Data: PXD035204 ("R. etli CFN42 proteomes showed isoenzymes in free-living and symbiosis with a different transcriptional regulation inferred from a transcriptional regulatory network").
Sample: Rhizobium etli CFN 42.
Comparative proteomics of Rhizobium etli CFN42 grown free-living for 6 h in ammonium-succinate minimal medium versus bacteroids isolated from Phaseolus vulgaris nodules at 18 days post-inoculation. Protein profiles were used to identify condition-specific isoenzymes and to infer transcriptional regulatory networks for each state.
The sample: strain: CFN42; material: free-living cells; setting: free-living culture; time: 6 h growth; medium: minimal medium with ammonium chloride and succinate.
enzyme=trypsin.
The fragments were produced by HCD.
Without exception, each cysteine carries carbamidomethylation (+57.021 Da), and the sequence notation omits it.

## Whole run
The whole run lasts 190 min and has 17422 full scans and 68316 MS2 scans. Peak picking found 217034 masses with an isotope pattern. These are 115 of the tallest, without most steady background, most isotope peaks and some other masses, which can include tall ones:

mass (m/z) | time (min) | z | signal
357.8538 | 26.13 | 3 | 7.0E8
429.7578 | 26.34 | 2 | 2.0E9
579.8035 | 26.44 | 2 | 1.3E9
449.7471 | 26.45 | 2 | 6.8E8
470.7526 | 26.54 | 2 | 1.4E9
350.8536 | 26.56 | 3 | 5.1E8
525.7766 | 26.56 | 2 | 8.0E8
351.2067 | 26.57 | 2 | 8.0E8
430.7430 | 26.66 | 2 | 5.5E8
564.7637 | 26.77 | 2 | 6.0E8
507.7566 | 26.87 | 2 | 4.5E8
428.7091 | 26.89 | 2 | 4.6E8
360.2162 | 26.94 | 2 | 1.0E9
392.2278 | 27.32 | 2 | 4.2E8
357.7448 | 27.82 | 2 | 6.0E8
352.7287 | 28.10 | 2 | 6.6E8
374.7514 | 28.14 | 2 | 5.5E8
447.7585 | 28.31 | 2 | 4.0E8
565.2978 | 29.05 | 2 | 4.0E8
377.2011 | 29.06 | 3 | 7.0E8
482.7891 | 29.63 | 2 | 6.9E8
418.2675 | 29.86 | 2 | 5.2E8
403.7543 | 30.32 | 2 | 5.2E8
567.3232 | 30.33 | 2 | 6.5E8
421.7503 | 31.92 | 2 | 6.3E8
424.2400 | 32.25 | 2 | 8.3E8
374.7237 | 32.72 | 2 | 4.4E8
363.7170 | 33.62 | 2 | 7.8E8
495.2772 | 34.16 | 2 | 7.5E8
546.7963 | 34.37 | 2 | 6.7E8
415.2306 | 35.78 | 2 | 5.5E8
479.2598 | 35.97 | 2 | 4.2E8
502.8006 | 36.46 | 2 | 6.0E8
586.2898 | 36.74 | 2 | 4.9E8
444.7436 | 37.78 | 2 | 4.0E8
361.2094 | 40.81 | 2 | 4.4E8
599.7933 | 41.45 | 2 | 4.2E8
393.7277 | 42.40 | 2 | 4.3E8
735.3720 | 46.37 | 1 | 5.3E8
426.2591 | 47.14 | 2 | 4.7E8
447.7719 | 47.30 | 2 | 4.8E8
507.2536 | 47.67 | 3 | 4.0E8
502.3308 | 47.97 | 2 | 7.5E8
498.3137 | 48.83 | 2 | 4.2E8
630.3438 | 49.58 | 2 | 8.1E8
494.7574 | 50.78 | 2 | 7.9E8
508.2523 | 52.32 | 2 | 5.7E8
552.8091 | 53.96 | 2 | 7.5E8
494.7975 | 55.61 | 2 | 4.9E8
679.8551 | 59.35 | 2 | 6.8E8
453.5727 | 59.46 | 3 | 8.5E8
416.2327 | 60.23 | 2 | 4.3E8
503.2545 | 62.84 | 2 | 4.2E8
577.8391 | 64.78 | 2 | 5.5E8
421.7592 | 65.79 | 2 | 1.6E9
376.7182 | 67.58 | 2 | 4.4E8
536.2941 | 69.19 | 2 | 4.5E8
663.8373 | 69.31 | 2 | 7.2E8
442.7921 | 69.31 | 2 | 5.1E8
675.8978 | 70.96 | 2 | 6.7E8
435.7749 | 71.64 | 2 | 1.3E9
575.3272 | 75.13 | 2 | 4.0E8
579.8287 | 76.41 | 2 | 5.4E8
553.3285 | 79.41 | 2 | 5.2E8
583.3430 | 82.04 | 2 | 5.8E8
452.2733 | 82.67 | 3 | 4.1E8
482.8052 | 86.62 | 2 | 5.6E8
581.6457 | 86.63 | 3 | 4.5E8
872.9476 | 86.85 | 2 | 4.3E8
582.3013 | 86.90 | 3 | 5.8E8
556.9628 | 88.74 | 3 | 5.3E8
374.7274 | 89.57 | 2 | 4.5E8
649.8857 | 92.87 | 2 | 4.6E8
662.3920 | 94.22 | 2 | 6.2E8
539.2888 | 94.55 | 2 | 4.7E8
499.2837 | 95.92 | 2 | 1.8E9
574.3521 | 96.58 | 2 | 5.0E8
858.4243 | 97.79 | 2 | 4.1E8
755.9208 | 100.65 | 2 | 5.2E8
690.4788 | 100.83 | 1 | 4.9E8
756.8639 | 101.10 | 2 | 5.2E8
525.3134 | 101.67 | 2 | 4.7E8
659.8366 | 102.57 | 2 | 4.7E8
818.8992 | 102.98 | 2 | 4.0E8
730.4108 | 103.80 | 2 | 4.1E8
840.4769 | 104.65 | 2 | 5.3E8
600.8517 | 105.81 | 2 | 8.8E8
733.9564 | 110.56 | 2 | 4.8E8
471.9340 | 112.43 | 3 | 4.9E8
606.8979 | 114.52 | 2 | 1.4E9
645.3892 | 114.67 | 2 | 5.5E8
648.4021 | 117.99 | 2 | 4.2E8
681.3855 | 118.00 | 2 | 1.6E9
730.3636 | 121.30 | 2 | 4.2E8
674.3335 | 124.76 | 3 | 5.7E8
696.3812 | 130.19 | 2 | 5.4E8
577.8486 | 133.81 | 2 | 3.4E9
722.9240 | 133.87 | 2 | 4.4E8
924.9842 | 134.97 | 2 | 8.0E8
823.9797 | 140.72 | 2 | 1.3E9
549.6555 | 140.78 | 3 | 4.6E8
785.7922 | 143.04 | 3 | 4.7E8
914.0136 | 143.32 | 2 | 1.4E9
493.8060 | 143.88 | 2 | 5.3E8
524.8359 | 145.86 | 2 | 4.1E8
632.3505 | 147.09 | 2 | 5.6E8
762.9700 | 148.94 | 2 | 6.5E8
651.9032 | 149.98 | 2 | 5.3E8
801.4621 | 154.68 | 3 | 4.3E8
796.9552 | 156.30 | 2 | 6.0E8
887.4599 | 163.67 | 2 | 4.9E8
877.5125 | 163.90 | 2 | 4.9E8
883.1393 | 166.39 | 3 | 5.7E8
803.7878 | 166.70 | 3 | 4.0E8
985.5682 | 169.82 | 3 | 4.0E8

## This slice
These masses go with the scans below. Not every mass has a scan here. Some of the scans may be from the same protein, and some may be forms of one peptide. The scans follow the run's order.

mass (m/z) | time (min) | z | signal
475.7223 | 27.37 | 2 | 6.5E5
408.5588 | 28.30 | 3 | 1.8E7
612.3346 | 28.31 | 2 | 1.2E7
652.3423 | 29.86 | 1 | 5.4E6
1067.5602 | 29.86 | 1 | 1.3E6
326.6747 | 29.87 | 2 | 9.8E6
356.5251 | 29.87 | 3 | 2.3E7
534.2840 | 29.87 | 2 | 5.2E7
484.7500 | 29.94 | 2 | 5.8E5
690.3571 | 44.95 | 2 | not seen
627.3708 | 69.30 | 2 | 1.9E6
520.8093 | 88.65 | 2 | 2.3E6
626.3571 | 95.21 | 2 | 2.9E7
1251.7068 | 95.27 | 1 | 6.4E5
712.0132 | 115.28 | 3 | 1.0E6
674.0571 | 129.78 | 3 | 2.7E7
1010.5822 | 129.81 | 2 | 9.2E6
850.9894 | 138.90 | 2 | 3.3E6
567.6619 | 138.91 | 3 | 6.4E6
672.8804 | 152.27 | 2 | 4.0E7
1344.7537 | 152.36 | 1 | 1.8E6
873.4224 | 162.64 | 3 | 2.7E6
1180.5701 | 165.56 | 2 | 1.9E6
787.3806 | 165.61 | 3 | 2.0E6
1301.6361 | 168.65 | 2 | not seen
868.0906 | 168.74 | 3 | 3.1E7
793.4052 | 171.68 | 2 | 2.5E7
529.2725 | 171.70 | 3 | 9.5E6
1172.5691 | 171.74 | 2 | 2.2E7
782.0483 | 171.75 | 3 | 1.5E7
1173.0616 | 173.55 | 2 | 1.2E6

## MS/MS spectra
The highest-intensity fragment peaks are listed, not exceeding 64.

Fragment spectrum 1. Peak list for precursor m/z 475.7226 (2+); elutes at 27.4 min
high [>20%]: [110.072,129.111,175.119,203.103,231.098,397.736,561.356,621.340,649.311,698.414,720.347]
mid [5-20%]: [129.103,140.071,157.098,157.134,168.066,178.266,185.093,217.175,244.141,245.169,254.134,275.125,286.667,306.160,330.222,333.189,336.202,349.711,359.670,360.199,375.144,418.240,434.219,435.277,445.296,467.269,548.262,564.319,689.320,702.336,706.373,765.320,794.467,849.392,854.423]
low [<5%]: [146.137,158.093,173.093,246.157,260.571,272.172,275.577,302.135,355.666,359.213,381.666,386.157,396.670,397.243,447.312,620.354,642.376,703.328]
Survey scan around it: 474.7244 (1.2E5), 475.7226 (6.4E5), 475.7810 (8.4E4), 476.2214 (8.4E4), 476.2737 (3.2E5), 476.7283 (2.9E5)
Identified fragments:
y1 +R 175.119
y2 +M 306.160
y3 +Q 434.219
y4 +N 548.262
y5 +T 649.311
y6 +A 720.347
y7 +E 849.392
b2 +TE 231.098
b3 +A 302.135
y1-NH3 158.093
y6-H2O 702.336
y6-NH3 703.328
a2 203.103
Call: TEATNQMR (99%)

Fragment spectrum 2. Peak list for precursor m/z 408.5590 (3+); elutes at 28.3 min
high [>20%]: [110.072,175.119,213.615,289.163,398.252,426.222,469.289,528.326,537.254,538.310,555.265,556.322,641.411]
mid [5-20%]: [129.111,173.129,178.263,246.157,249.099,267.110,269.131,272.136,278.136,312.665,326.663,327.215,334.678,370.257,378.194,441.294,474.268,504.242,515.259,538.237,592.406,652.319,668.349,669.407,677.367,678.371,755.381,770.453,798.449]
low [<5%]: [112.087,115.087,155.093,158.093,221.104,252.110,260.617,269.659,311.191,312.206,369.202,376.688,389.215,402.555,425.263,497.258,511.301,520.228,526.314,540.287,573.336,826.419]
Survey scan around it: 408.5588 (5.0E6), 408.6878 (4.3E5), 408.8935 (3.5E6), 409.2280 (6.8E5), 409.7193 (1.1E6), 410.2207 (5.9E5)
Identified fragments:
y1 +R 175.119
y2 +N 289.163
y3 +H 426.222
y3^2 213.615
y4 +E 555.265
y4^2 278.136
y5 +I 668.349
y5^2 334.678
y6 +S 755.381
y6^2 378.194
y7 +A 826.419
b3 +RVA 327.215
b4 +A 398.252
b5 +A 469.289
b6 +S 556.322
b7 +I 669.407
b8 +E 798.449
y1-NH3 158.093
y2-NH3 272.136
y4-H2O 537.254
y4-NH3 538.237
y4-H2O^2 269.131
b6-H2O 538.310
b6-H2O^2 269.659
a4 370.257
a5 441.294
a6 528.326
a7 641.411
a8 770.453
precursor-H2O^3 402.555
int EH-H2O 249.099
int HN 252.110
int EH 267.110
immonium H 110.072
immonium R-NH3 112.087
Call: RVAAASIEHNR (99%)

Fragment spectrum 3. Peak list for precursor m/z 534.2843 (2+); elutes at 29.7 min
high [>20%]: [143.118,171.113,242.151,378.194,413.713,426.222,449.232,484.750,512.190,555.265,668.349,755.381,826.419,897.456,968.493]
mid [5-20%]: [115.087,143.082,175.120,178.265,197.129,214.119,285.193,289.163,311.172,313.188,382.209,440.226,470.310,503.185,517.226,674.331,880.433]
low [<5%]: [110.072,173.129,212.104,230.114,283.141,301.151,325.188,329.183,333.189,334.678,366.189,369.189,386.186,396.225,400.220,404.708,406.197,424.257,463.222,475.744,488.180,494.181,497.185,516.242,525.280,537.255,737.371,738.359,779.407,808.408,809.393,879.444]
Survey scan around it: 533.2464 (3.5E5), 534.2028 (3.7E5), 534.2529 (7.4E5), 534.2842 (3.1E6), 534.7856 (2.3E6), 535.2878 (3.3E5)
Against scan 2, the neutral mass is about 156.10 Da lighter. Shared peaks include scan 2's y2, y3, y4, y5, y5^2, y6, y6^2 and y7. Moved by the same mass: scan 2's b3 to 171.113 (b2 here), b4 to 242.151 (b3 here), b5 to 313.188 (b4 here), b6 to 400.220 (b5 here).
Identified fragments:
y1 +R 175.120
y2 +N 289.163
y3 +H 426.222
y4 +E 555.265
y5 +I 668.349
y5^2 334.678
y6 +S 755.381
y6^2 378.194
y7 +A 826.419
y7^2 413.713
y8 +A 897.456
y8^2 449.232
y9 +A 968.493
y9^2 484.750
b2 +VA 171.113
b3 +A 242.151
b4 +A 313.188
b5 +S 400.220
b8 +IEH 779.407
y4-H2O 537.255
y6-H2O 737.371
y6-NH3 738.359
y6-H2O^2 369.189
y7-H2O 808.408
y7-NH3 809.393
y7-H2O^2 404.708
y8-H2O 879.444
y8-NH3 880.433
y8-H2O^2 440.226
y9-H2O^2 475.744
b5-H2O 382.209
a2 143.118
a4 285.193
precursor-H2O^2 525.280
int AA-CO 115.087
int AA 143.082
int AAS-H2O 212.104
int AAA 214.119
int AAS 230.114
int AAAS 301.151
immonium H 110.072
Call: VAAASIEHNR (99%)

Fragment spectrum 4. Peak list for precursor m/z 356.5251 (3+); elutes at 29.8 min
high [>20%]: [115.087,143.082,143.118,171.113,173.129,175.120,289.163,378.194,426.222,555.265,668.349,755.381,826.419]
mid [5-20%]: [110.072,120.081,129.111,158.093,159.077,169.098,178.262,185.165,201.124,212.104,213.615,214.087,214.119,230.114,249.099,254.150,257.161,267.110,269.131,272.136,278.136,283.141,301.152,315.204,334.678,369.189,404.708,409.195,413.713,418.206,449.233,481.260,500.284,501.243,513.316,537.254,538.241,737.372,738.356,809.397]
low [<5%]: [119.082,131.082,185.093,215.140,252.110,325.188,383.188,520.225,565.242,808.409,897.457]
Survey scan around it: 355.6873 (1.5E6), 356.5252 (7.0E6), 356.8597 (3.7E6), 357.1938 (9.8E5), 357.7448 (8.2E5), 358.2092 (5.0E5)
The same neutral mass as scan 3, in a different charge state and at about the same time. The peaks in common include scan 3's y5, y5^2, y6, y6^2, y7, y7^2, y8 and y8^2.
Identified fragments:
y1 +R 175.120
y2 +N 289.163
y3 +H 426.222
y3^2 213.615
y4 +E 555.265
y4^2 278.136
y5 +I 668.349
y5^2 334.678
y6 +S 755.381
y6^2 378.194
y7 +A 826.419
y7^2 413.713
y8 +A 897.457
y8^2 449.233
b2 +VA 171.113
y1-NH3 158.093
y2-NH3 272.136
y3-NH3 409.195
y4-H2O 537.254
y4-NH3 538.241
y4-H2O^2 269.131
y6-H2O 737.372
y6-NH3 738.356
y6-H2O^2 369.189
y7-H2O 808.409
y7-NH3 809.397
y7-H2O^2 404.708
a2 143.118
int AA-CO 115.087
int AS-CO 131.082
int AA 143.082
int AS 159.077
int SI-CO 173.129
int SI 201.124
int AAS-H2O 212.104
int AAA 214.119
int AAS 230.114
int EH-H2O 249.099
int HN 252.110
int EH 267.110
int AAAS 301.152
immonium H 110.072
Call: VAAASIEHNR (99%)

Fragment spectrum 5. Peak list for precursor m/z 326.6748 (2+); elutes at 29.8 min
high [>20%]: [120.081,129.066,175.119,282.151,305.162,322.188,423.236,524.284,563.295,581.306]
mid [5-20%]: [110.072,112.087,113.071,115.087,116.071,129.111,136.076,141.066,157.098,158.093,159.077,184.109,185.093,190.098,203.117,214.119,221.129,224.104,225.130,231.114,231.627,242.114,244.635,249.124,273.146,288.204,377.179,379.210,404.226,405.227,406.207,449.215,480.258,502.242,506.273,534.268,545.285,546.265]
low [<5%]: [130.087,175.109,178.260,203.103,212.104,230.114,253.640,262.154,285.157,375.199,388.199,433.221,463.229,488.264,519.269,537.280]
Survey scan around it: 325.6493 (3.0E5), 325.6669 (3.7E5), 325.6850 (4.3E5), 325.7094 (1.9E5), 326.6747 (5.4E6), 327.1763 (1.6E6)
Identified fragments:
y1 +P 116.071
y4 +HIG 423.236
y5 +T 524.284
y6 +G 581.306
b2 +AG 129.066
b3 +T 230.114
b5 +HI 480.258
b6 +G 537.280
y4-H2O 405.227
y5-H2O 506.273
y5-H2O^2 253.640
y6-H2O 563.295
y6-H2O^2 282.151
b3-H2O 212.104
b5-H2O^2 231.627
b6-H2O 519.269
int GT-H2O 141.066
int GT 159.077
immonium H 110.072
Call: AGTHIGP (95%)

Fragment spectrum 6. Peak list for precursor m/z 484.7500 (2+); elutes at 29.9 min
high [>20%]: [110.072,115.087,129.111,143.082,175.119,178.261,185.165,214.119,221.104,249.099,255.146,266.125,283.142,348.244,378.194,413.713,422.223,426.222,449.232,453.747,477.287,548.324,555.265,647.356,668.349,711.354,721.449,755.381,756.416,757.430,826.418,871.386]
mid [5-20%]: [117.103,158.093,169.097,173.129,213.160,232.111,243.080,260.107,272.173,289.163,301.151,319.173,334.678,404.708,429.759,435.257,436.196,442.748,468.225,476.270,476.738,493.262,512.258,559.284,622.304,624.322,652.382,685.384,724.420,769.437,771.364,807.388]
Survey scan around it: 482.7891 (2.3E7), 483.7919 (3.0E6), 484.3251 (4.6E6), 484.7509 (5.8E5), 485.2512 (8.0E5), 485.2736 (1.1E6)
Compared with scan 4, this peptide measures about 99.07 Da lighter. The peaks in common include that scan's y4, y5, y5^2, y6, y6^2, y7, y7^2 and y8^2.
Identified fragments:
y1 +R 175.119
y2 +N 289.163
y3 +H 426.222
y4 +E 555.265
y5 +I 668.349
y5^2 334.678
y6 +S 755.381
y6^2 378.194
y7 +A 826.418
y7^2 413.713
y8^2 +A 449.232
b2 +AA 143.082
b3 +A 214.119
b4 +S 301.151
y1-NH3 158.093
y7-H2O^2 404.708
b4-H2O 283.142
a2 115.087
immonium H 110.072
Call: AAASIEHNR (99%)

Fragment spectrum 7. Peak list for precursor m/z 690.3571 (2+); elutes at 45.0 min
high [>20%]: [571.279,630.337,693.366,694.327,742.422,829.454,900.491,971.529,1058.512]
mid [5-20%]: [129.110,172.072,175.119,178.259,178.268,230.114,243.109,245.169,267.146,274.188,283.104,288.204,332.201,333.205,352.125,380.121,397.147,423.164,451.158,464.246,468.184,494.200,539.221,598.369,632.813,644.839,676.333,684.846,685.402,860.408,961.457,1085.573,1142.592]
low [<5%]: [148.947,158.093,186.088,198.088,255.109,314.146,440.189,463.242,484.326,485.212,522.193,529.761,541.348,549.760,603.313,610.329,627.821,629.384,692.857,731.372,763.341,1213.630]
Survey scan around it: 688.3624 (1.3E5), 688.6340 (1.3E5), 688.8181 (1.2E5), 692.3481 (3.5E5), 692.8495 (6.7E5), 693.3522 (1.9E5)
Identified fragments: nothing assigned
Call: no peptide assigned

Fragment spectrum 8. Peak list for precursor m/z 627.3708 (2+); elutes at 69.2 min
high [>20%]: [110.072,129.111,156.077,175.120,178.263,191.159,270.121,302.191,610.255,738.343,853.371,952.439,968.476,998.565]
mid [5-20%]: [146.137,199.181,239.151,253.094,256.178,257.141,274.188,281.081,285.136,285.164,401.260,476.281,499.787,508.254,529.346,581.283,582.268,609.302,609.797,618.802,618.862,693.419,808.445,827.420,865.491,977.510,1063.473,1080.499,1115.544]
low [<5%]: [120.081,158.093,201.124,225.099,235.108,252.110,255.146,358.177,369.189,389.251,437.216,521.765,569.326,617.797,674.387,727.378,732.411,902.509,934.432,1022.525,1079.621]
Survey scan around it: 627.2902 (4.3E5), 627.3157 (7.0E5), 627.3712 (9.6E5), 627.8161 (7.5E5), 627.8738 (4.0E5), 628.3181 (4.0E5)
Identified fragments:
y1 +R 175.120
y3 +IT 389.251
y6 +GVE 674.387
y9 +PNI 998.565
y9^2 499.787
b2 +VR 256.178
b8 865.491
b10 +IT 1079.621
y1-NH3 158.093
y10-NH3^2 569.326
b2-NH3 239.151
precursor-NH3^2 618.862
Call: VRPNIGVEITR (40%)

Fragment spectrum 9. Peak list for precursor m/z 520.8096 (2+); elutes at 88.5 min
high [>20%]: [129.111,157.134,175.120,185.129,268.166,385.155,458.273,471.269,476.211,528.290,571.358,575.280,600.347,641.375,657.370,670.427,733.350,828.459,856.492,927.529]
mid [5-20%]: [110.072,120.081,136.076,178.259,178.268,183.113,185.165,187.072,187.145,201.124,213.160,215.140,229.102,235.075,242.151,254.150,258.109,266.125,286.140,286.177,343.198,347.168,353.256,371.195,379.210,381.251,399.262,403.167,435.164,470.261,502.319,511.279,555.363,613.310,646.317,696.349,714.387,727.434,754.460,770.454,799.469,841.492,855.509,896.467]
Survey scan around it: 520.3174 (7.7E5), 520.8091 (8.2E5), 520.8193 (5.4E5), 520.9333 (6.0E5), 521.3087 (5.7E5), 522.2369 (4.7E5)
Identified fragments:
y1 +R 175.120
y4 +PSV 458.273
y5 +I 571.358
y6 +V 670.427
y7 +E 799.469
y8 +G 856.492
y9 +A 927.529
b2 +LA 185.129
b3 +G 242.151
b4 +E 371.195
b5 +V 470.261
a2 157.134
a4 343.198
int AGE 258.109
int GEV 286.140
Call: LAGEVIPSVR (99%)

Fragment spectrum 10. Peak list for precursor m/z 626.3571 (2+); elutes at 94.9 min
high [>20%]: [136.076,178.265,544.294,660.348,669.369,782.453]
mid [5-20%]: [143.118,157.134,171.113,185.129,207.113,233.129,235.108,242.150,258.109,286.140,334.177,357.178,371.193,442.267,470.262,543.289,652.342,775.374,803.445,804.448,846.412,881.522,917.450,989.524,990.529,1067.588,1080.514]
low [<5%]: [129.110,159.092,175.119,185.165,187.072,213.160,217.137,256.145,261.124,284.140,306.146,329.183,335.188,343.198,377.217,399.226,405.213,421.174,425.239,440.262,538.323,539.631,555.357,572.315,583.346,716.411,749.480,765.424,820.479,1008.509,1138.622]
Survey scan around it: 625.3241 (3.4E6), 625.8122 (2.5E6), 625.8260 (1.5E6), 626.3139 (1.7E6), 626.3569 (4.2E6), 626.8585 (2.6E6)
Compared with scan 9, the neutral mass is about 211.09 Da heavier. Shared peaks include scan 9's b2, b3, b4 and b5. Moved by the same mass: that scan's y4 to 669.369 (y6 here), y5 to 782.453 (y7 here), y6 to 881.522 (y8 here), y8 to 1067.588 (y10 here), y9 to 1138.622 (y11 here).
Identified fragments:
y5 572.315
y6 +P 669.369
y6^2 335.188
y7 +I 782.453
y8 +V 881.522
y10 +GE 1067.588
y11 +A 1138.622
b2 +LA 185.129
b3 +G 242.150
b4 +E 371.193
b5 +V 470.262
b6 +I 583.346
y6-NH3 652.342
y7-NH3 765.424
a2 157.134
a4 343.198
a5 442.267
int AGE 258.109
int GEV 286.140
int AGEV 357.178
int GEVI 399.226
int PSVR 440.262
Call: LAGEVIPSVRPN (99%)

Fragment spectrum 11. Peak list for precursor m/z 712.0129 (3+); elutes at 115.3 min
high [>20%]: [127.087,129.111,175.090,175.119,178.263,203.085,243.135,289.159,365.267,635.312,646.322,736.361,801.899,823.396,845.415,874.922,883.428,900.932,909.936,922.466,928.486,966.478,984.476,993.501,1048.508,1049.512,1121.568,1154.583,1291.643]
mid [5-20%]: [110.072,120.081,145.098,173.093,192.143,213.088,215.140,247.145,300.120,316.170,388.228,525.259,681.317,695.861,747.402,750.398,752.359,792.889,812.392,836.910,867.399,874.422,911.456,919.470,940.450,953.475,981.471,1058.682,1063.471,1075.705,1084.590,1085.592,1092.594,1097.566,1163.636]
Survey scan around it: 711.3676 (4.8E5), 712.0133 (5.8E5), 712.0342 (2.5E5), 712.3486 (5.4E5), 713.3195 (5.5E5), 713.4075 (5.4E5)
Identified fragments:
y1 +R 175.119
y7 635.312
y8 +T 736.361
y9 +F 883.428
y10 +T 984.476
y11 +I 1097.566
y12 +G 1154.583
y13 +H 1291.643
y13^2 646.322
y14^2 +V 695.861
y16^2 +PD 801.899
y17^2 +S 845.415
y18^2 +E 909.936
y19^2 +L 966.478
b2 +AM 203.085
b3 +L 316.170
y16-H2O^2 792.889
y17-NH3^2 836.910
y18-H2O^2 900.932
a2 175.090
int PD 213.088
int IT 215.140
int LE 243.135
int SPD 300.120
immonium H 110.072
immonium F 120.081
Call: AMLESPDVHGITFTGSTGTGR (99%)

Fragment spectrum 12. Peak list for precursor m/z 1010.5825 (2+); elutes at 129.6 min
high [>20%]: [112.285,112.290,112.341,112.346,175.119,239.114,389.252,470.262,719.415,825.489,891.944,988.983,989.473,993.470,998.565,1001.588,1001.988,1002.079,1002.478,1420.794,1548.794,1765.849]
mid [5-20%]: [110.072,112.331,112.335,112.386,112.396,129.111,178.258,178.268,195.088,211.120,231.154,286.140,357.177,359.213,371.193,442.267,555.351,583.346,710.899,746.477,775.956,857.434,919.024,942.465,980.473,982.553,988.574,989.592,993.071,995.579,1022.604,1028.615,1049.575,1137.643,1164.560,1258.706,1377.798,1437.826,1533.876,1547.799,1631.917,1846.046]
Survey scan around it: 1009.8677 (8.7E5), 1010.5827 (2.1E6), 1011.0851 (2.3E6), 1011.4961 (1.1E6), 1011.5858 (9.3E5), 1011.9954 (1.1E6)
Relative to scan 10, the neutral mass is about 768.45 Da heavier. Recurring here: that scan's b4, b5 and b6. Moved by the same mass, divided by the ion's charge: scan 10's y6 to 1437.826 (y13 here), y6^2 to 719.415 (y13^2 here).
Identified fragments:
y1 +R 175.119
y3 +IT 389.252
y9 998.565
y13 1437.826
y13^2 719.415
y14^2 +I 775.956
y15^2 +V 825.489
b4 371.193
b5 +V 470.262
b6 +I 583.346
b10 1022.604
b16 1631.917
b18 +IT 1846.046
y10-NH3 1137.643
y13-NH3 1420.794
y13-NH3^2 710.899
y14-NH3 1533.876
a5 442.267
a6 555.351
precursor-NH3^2 1002.079
int GEV 286.140
int AGEV 357.177
Call: LAGEVIPSVRPNIGVEITR (90%)

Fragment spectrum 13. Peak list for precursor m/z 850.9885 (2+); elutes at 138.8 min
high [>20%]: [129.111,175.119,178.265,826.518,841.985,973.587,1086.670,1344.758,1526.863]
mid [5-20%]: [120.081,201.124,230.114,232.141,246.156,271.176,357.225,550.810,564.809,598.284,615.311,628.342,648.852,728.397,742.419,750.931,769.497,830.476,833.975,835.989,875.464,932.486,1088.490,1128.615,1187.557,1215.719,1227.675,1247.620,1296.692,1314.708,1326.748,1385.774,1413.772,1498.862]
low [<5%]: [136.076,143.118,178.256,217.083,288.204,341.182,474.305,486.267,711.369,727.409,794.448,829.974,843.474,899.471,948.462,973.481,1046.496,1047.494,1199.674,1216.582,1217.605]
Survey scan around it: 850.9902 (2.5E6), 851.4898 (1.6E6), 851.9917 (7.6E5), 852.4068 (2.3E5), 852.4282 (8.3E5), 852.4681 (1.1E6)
Identified fragments:
y1 +R 175.119
y2 +I 288.204
y4 +SV 474.305
y7 +PVV 769.497
y8 +G 826.518
y9 +F 973.587
y10 +I 1086.670
y11 +E 1215.719
y12 +E 1344.758
y13^2 +R 750.931
y14^2 +S 794.448
b2 +IS 201.124
b3 +R 357.225
b4 +E 486.267
b5 +E 615.311
b6 +I 728.397
b7 +F 875.464
b8 +G 932.486
b10 +PV 1128.615
b10^2 564.809
b11 +V 1227.675
b12 +S 1314.708
b13 +V 1413.772
b14 +I 1526.863
y2-NH3 271.176
y12-H2O 1326.748
y13-NH3^2 742.419
b5-NH3 598.284
b6-NH3 711.369
b12-H2O 1296.692
b12-H2O^2 648.852
a11 1199.674
a13 1385.774
a14 1498.862
precursor-H2O^2 841.985
immonium F 120.081
Call: ISREEIFGPVVSVIR (99%)

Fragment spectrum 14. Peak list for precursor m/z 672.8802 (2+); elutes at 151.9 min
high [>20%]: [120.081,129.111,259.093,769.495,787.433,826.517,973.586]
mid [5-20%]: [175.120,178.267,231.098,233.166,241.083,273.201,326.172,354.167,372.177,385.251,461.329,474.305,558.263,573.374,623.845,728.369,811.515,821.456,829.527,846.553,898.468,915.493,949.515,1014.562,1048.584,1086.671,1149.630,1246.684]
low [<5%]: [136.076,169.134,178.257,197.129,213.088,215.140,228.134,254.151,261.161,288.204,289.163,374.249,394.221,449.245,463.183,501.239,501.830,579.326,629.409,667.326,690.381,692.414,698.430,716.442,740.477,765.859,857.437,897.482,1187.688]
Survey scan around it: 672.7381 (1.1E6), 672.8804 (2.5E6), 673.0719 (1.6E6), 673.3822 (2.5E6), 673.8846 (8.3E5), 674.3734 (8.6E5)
Compared with scan 13, the neutral mass is about 356.22 Da lighter. Recurring here: scan 13's y1, y2, y4, y7, y8, y9 and y10. Moved by the same mass: scan 13's b5 to 259.093 (b2 here), b6 to 372.177 (b3 here).
Identified fragments:
y1 +R 175.120
y2 +I 288.204
y4 +SV 474.305
y5 +V 573.374
y7 +PV 769.495
y7^2 385.251
y8 +G 826.517
y9 +F 973.586
y10 +I 1086.671
b2 +EE 259.093
b3 +I 372.177
b2-H2O 241.083
b3-H2O 354.167
b4-H2O 501.239
b5-H2O 558.263
a2 231.098
int PV-CO 169.134
int PV 197.129
int IF-CO 233.166
int GPV 254.151
int IF 261.161
immonium F 120.081
Call: EEIFGPVVSVIR (99%)

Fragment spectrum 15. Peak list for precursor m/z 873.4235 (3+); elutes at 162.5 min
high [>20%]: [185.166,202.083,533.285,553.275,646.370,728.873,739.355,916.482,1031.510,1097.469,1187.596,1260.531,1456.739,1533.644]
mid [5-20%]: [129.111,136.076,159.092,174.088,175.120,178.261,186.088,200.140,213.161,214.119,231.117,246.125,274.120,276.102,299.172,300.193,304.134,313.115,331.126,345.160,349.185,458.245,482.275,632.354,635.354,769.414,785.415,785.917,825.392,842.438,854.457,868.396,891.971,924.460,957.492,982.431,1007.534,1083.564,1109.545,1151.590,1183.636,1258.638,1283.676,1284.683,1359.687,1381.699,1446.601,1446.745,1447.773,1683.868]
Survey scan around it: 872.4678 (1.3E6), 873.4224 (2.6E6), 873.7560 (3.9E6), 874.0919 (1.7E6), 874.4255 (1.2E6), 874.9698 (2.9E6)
Identified fragments:
y1 +R 175.120
y5 533.285
y6 +V 632.354
y7 +H 769.414
y8 +F 916.482
y9 +D 1031.510
y11 +GV 1187.596
y12 +A 1258.638
y13 +T 1359.687
y14 +P 1456.739
y14^2 728.873
y15^2 +L 785.415
y16 +N 1683.868
y16^2 842.438
y17^2 +V 891.971
y18^2 +M 957.492
b2 +NS 202.083
b3 +E 331.126
b3-H2O 313.115
a2 174.088
int VN 214.119
int VM 231.117
int AGM(ox) 276.102
int GM(ox)V 304.134
int MVN 345.160
int MVNL 458.245
y15^2 13C 785.917
Call: NSEAGM(ox)VMVNLPTAGVDFHVPFGGR (95%)

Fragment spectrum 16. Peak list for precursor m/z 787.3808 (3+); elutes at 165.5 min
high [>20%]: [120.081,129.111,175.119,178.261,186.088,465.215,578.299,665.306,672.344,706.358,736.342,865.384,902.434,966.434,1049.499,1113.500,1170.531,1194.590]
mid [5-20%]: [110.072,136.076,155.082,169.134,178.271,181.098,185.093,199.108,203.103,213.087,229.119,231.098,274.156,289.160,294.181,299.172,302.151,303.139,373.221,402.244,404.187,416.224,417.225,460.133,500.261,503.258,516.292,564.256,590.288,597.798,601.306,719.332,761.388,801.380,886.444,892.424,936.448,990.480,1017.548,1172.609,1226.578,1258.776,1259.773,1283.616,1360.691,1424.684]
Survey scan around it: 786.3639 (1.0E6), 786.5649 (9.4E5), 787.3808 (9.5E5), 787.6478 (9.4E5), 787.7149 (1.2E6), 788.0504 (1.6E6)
Identified fragments:
y1 +R 175.119
y4 +NQM(ox) 564.256
y5 +T 665.306
y6 +A 736.342
y7 +E 865.384
y8 +T 966.434
y9 +F 1113.500
y10 +L 1226.578
y12 +PT 1424.684
b2 +ET 231.098
b8 936.448
y4-CH4SO 500.261
y5-CH4SO 601.306
y6-CH4SO 672.344
y8-CH4SO 902.434
y9-CH4SO 1049.499
y12-CH4SO 1360.691
b2-H2O 213.087
a2 203.103
int PGF 302.151
int PGFY 465.215
int PGFYL 578.299
int PGFYLQ 706.358
immonium F 120.081
immonium Y 136.076
Call: ETPGFYLQPTLFTEATNQM(ox)R (99%)

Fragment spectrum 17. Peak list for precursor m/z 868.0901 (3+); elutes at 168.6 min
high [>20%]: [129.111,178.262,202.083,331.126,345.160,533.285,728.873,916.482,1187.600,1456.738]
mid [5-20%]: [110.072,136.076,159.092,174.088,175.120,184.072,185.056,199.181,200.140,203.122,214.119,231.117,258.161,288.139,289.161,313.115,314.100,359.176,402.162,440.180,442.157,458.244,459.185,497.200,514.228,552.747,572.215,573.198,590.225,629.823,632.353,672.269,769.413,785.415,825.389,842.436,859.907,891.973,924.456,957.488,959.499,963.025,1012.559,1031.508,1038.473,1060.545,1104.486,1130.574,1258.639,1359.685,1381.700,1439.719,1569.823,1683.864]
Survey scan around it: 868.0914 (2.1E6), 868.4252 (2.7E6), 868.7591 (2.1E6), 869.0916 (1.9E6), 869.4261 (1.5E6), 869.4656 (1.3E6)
Against scan 15, this peptide measures about 16.00 Da lighter. The peaks in common include that scan's y13, y14, y14^2, y15^2, y16, y16^2, y17^2 and y18^2.
Identified fragments:
y1 +R 175.120
y3 +GG 289.161
y5 +PF 533.285
y6 +V 632.353
y7 +H 769.413
y8 +F 916.482
y9 +D 1031.508
y10 +V 1130.574
y11 +G 1187.600
y12 +A 1258.639
y12^2 629.823
y13 +T 1359.685
y14 +P 1456.738
y14^2 728.873
y15 +L 1569.823
y15^2 785.415
y16 +N 1683.864
y16^2 842.436
y17^2 +V 891.973
y18^2 +M 957.488
b2 +NS 202.083
b3 +E 331.126
b4 +A 402.162
b5 +G 459.185
b6 +M 590.225
y14-NH3 1439.719
b2-H2O 184.072
b2-NH3 185.056
b3-H2O 313.115
b3-NH3 314.100
b5-NH3 442.157
b6-H2O 572.215
b6-NH3 573.198
b7-NH3 672.269
a2 174.088
int MV-CO 203.122
int VN 214.119
int MV 231.117
int GMV 288.139
int MVN 345.160
int AGMV 359.176
int MVNL 458.244
immonium H 110.072
Call: NSEAGMVMVNLPTAGVDFHVPFGGR (99%)

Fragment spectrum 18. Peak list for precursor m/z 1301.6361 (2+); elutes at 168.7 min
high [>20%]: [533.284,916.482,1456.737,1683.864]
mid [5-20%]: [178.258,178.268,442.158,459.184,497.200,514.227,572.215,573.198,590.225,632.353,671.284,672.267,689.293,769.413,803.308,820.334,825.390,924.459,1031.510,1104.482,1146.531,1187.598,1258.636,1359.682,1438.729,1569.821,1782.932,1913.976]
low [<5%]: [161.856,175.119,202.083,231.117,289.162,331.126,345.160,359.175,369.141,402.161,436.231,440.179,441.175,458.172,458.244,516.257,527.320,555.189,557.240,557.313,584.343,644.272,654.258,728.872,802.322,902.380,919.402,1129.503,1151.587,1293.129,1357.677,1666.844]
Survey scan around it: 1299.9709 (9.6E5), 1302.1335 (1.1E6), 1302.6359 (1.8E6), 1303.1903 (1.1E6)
The same neutral mass as scan 17, in a different charge state and at about the same time. Shared peaks include scan 17's y9, y11, y12, y13, y14, y14^2, y15 and y16.
Identified fragments:
y1 +R 175.119
y3 +GG 289.162
y4 +F 436.231
y5 +P 533.284
y6 +V 632.353
y7 +H 769.413
y8 +F 916.482
y9 +D 1031.510
y11 +GV 1187.598
y12 +A 1258.636
y13 +T 1359.682
y14 +P 1456.737
y14^2 728.872
y15 +L 1569.821
y16 +N 1683.864
y17 +V 1782.932
y18 +M 1913.976
b2 +NS 202.083
b3 +E 331.126
b4 +A 402.161
b5 +G 459.184
b6 +M 590.225
b7 +V 689.293
b8 +M 820.334
b9 +V 919.402
b11 +NL 1146.531
y5-NH3 516.257
y14-H2O 1438.729
y16-NH3 1666.844
b5-H2O 441.175
b5-NH3 442.158
b6-H2O 572.215
b6-NH3 573.198
b7-H2O 671.284
b7-NH3 672.267
b8-H2O 802.322
b8-NH3 803.308
b9-NH3 902.380
b11-NH3 1129.503
precursor-NH3^2 1293.129
int MV 231.117
int MVN 345.160
int AGMV 359.175
int MVNL 458.244
Call: NSEAGMVMVNLPTAGVDFHVPFGGR (99%)

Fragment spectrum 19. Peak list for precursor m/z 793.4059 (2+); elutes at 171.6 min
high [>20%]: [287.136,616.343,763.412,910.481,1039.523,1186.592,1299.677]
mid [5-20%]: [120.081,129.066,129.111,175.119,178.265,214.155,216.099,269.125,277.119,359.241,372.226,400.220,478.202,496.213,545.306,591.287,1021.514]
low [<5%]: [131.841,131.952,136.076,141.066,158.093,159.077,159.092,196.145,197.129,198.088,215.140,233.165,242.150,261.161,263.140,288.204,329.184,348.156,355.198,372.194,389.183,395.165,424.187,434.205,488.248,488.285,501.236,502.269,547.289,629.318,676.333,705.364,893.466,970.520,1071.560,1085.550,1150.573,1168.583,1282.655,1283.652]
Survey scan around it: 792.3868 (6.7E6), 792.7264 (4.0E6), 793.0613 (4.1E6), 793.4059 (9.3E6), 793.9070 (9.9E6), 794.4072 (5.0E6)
Identified fragments:
y1 +R 175.119
y2 +L 288.204
y3 +A 359.241
y4 +E 488.285
y5 +G 545.306
y6 +A 616.343
y7 +F 763.412
y8 +F 910.481
y9 +E 1039.523
y10 +F 1186.592
y11 +I 1299.677
b2 +AS 159.077
b3 +Q 287.136
b4 +I 400.220
b5 +F 547.289
b6 +E 676.333
y1-NH3 158.093
y9-H2O 1021.514
y10-H2O 1168.583
y11-NH3 1282.655
y12-H2O^2 705.364
b2-H2O 141.066
b3-H2O 269.125
a4 372.226
int AG 129.066
int SQ-H2O 198.088
int QI-CO 214.155
int SQ 216.099
int IF-CO 233.165
int QI 242.150
int IF 261.161
int FE 277.119
int SQI 329.184
int FEF 424.187
immonium F 120.081
Call: ASQIFEFFAGEALR (99%)

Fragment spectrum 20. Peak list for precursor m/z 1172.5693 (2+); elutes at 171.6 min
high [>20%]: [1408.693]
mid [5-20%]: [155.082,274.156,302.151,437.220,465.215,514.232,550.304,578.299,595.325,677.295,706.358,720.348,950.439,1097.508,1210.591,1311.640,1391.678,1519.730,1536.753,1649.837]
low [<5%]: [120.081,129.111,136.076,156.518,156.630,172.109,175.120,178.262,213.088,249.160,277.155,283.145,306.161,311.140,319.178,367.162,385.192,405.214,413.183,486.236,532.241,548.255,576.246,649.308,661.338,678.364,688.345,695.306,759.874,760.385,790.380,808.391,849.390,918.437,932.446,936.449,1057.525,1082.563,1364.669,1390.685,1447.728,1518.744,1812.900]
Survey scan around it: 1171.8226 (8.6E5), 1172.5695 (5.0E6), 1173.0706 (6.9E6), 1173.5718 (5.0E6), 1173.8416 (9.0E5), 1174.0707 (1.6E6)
Against scan 16, this peptide measures about 16.00 Da lighter. The peaks in common include scan 16's b8 and y1. Shifted by that mass: that scan's y5 to 649.308, y6 to 720.348, y7 to 849.390, y8 to 950.439, y9 to 1097.508.
Identified fragments:
y1 +R 175.120
y2 +M 306.161
y5 +TNQ 649.308
y6 +A 720.348
y7 +E 849.390
y8 +T 950.439
y9 +F 1097.508
y10 +L 1210.591
y11 +T 1311.640
y12 +P 1408.693
y13 +Q 1536.753
y14 +L 1649.837
y15 +Y 1812.900
y18^2 +PGF 1057.525
b5 532.241
b6 +Y 695.306
b7 +L 808.391
b8 +Q 936.449
y12-H2O 1390.685
y12-NH3 1391.678
y13-H2O 1518.744
y13-NH3 1519.730
y13-H2O^2 759.874
b2-H2O 213.088
b4-H2O 367.162
b5-H2O 514.232
b6-H2O 677.295
b7-H2O 790.380
b8-H2O 918.437
int PG 155.082
int YL-CO 249.160
int YL 277.155
int FY-CO 283.145
int PGF 302.151
int FY 311.140
int YLQ 405.214
int PGFY 465.215
int PGFYL 578.299
int PGFYLQ 706.358
immonium F 120.081
immonium Y 136.076
Call: ETPGFYLQPTLFTEATNQMR (99%)

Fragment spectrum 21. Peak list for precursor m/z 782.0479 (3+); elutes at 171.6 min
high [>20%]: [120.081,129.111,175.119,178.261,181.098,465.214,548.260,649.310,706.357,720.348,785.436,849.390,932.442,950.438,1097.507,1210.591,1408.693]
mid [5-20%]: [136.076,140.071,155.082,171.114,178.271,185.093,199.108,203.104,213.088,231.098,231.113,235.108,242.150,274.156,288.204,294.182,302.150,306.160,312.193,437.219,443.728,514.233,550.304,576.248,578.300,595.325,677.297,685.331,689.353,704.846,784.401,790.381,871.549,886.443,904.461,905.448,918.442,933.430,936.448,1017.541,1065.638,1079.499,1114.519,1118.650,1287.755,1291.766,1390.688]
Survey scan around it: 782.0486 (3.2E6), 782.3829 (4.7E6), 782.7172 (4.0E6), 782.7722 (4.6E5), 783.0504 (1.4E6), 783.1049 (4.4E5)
The same neutral mass as scan 20, at another charge and at about the same time. The peaks in common include that scan's y2, y5, y6, y7, y8, y9, y10 and y12.
Identified fragments:
y1 +R 175.119
y2 +M 306.160
y4 +NQ 548.260
y5 +T 649.310
y6 +A 720.348
y7 +E 849.390
y8 +T 950.438
y9 +F 1097.507
y10 +L 1210.591
y12 +PT 1408.693
y12^2 704.846
b2 +ET 231.098
b8 936.448
y9-H2O 1079.499
y12-H2O 1390.688
b2-H2O 213.088
b5-H2O 514.233
b6-H2O 677.297
b7-H2O 790.381
b8-H2O 918.442
a2 203.104
int PG 155.082
int TP-CO 171.114
int TP-H2O 181.098
int TP 199.108
int LQ 242.150
int PTL-H2O 294.182
int PGF 302.150
int PTL 312.193
int PGFY 465.214
int PGFYL 578.300
int PTLFTE 689.353
int PGFYLQ 706.357
immonium F 120.081
immonium Y 136.076
Call: ETPGFYLQPTLFTEATNQMR (99%)

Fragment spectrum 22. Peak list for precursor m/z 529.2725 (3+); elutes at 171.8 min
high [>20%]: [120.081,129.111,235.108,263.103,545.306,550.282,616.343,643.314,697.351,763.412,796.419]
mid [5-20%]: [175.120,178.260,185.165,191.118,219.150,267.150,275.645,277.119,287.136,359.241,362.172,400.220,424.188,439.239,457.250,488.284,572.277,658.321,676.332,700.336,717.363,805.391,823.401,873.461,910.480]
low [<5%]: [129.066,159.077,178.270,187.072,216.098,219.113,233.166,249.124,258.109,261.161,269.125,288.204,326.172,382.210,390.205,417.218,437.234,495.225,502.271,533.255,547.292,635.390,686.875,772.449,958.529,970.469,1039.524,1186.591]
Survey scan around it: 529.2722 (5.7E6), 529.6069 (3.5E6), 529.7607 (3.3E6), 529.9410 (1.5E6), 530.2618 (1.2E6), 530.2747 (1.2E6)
The same neutral mass as scan 19, in a different charge state and at about the same time. Shared peaks include that scan's y3, y4, y5, y6, y7, y8, y9 and y10.
Identified fragments:
y1 +R 175.120
y2 +L 288.204
y3 +A 359.241
y4 +E 488.284
y5 +G 545.306
y6 +A 616.343
y7 +F 763.412
y7^2 382.210
y8 +F 910.480
y9 +E 1039.524
y10 +F 1186.591
b2 +AS 159.077
b3 +Q 287.136
b4 +I 400.220
b5 +F 547.292
b6 +E 676.332
b7 +F 823.401
b8 +F 970.469
b3-H2O 269.125
b6-H2O 658.321
b7-H2O 805.391
int AG 129.066
int GE 187.072
int FA-CO 191.118
int SQ 216.098
int FA 219.113
int IF-CO 233.166
int FE-CO 249.124
int AGE 258.109
int IF 261.161
int FE 277.119
int IFE 390.205
int FEF 424.188
int EFFA 495.225
immonium F 120.081
Call: ASQIFEFFAGEALR (99%)
Probably mixed in: DFVFPMFR (2+), giving b2 263.103, b3 362.172, y4 550.282, y5 697.351, y6 796.419

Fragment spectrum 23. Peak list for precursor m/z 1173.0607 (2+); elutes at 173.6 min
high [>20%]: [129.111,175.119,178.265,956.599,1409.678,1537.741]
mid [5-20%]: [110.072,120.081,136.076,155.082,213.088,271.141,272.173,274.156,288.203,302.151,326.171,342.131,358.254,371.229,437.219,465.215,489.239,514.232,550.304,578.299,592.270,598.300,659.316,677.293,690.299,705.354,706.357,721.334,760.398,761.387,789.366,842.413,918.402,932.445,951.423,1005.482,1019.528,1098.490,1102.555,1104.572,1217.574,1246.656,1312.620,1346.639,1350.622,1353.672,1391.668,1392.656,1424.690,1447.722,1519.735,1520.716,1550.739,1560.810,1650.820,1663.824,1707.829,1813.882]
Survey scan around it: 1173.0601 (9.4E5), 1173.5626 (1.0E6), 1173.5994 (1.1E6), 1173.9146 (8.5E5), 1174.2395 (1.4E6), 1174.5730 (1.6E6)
Identified fragments:
y1 +R 175.119
y6 721.334
y8 +TE 951.423
y9 +F 1098.490
y11 +TL 1312.620
y12 +P 1409.678
y13 +Q 1537.741
y14 +L 1650.820
y15 +Y 1813.882
y12-H2O 1391.668
y12-NH3 1392.656
y13-H2O 1519.735
y13-NH3 1520.716
b2-H2O 213.088
b5-H2O 514.232
b6-H2O 677.293
int PGF 302.151
int PGFY 465.215
int PGFYL 578.299
int PGFYLQ 706.357
immonium F 120.081
immonium Y 136.076
Call: ETPGFYLQPTLFTEATN(deam)QMR (45%); or ETPGFYLQPTLFTEATNQ(deam)MR (40%)

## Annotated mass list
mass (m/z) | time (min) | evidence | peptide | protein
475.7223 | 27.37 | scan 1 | TEATNQMR | Probable aldehyde dehydrogenase protein (Q2K5F9)
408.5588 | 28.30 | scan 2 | RVAAASIEHNR | Probable aldehyde dehydrogenase protein (Q2K5F9)
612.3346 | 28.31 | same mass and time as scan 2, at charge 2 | RVAAASIEHNR | Probable aldehyde dehydrogenase protein (Q2K5F9)
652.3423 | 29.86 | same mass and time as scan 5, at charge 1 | AGTHIGP | Probable aldehyde dehydrogenase protein (Q2K5F9)
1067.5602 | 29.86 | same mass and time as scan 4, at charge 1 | VAAASIEHNR | Probable aldehyde dehydrogenase protein (Q2K5F9)
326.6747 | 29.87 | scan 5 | AGTHIGP | Probable aldehyde dehydrogenase protein (Q2K5F9)
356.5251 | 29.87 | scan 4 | VAAASIEHNR | Probable aldehyde dehydrogenase protein (Q2K5F9)
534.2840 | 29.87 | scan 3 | VAAASIEHNR | Probable aldehyde dehydrogenase protein (Q2K5F9)
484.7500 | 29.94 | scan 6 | AAASIEHNR | Probable aldehyde dehydrogenase protein (Q2K5F9)
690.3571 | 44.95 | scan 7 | not assigned | -
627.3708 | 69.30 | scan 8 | VRPNIGVEITR (only a guess) | Probable aldehyde dehydrogenase protein (Q2K5F9), if the peptide is right
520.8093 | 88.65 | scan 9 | LAGEVIPSVR | Probable aldehyde dehydrogenase protein (Q2K5F9)
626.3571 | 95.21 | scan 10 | LAGEVIPSVRPN | Probable aldehyde dehydrogenase protein (Q2K5F9)
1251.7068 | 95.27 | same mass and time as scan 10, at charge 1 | LAGEVIPSVRPN | Probable aldehyde dehydrogenase protein (Q2K5F9)
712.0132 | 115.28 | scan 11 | AMLESPDVHGITFTGSTGTGR | Probable aldehyde dehydrogenase protein (Q2K5F9)
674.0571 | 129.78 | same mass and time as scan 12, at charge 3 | LAGEVIPSVRPNIGVEITR | Probable aldehyde dehydrogenase protein (Q2K5F9)
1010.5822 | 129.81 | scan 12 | LAGEVIPSVRPNIGVEITR | Probable aldehyde dehydrogenase protein (Q2K5F9)
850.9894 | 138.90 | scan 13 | ISREEIFGPVVSVIR | Probable aldehyde dehydrogenase protein (Q2K5F9)
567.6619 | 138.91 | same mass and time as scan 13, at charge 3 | ISREEIFGPVVSVIR | Probable aldehyde dehydrogenase protein (Q2K5F9)
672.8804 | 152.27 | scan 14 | EEIFGPVVSVIR | Probable aldehyde dehydrogenase protein (Q2K5F9)
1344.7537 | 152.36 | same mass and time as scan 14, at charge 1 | EEIFGPVVSVIR | Probable aldehyde dehydrogenase protein (Q2K5F9)
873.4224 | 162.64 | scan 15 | NSEAGM(ox)VMVNLPTAGVDFHVPFGGR | Probable aldehyde dehydrogenase protein (Q2K5F9)
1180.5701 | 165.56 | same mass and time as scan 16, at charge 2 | ETPGFYLQPTLFTEATNQM(ox)R | Probable aldehyde dehydrogenase protein (Q2K5F9)
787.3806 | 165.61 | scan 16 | ETPGFYLQPTLFTEATNQM(ox)R | Probable aldehyde dehydrogenase protein (Q2K5F9)
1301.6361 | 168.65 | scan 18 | NSEAGMVMVNLPTAGVDFHVPFGGR | Probable aldehyde dehydrogenase protein (Q2K5F9)
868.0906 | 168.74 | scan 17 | NSEAGMVMVNLPTAGVDFHVPFGGR | Probable aldehyde dehydrogenase protein (Q2K5F9)
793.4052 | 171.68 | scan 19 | ASQIFEFFAGEALR | Probable aldehyde dehydrogenase protein (Q2K5F9)
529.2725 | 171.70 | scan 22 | ASQIFEFFAGEALR | Probable aldehyde dehydrogenase protein (Q2K5F9)
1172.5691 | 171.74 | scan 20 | ETPGFYLQPTLFTEATNQMR | Probable aldehyde dehydrogenase protein (Q2K5F9)
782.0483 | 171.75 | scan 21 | ETPGFYLQPTLFTEATNQMR | Probable aldehyde dehydrogenase protein (Q2K5F9)
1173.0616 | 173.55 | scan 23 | ETPGFYLQPTLFTEATN(deam)QMR (site uncertain) | Probable aldehyde dehydrogenase protein (Q2K5F9)

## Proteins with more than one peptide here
- Scans 1, 2, 3, 4, 5, 6, 9, 10, 11, 12, 13, 14, 15, 16, 17, 18, 19, 20, 21, 22 and 23: 14 peptides of Probable aldehyde dehydrogenase protein (RHE_CH03161, Q2K5F9). These scans cover residues 103-135, 210-241, 315-321, 355-389 and 425-449 of its 477 residues. Scan 8 may belong here too.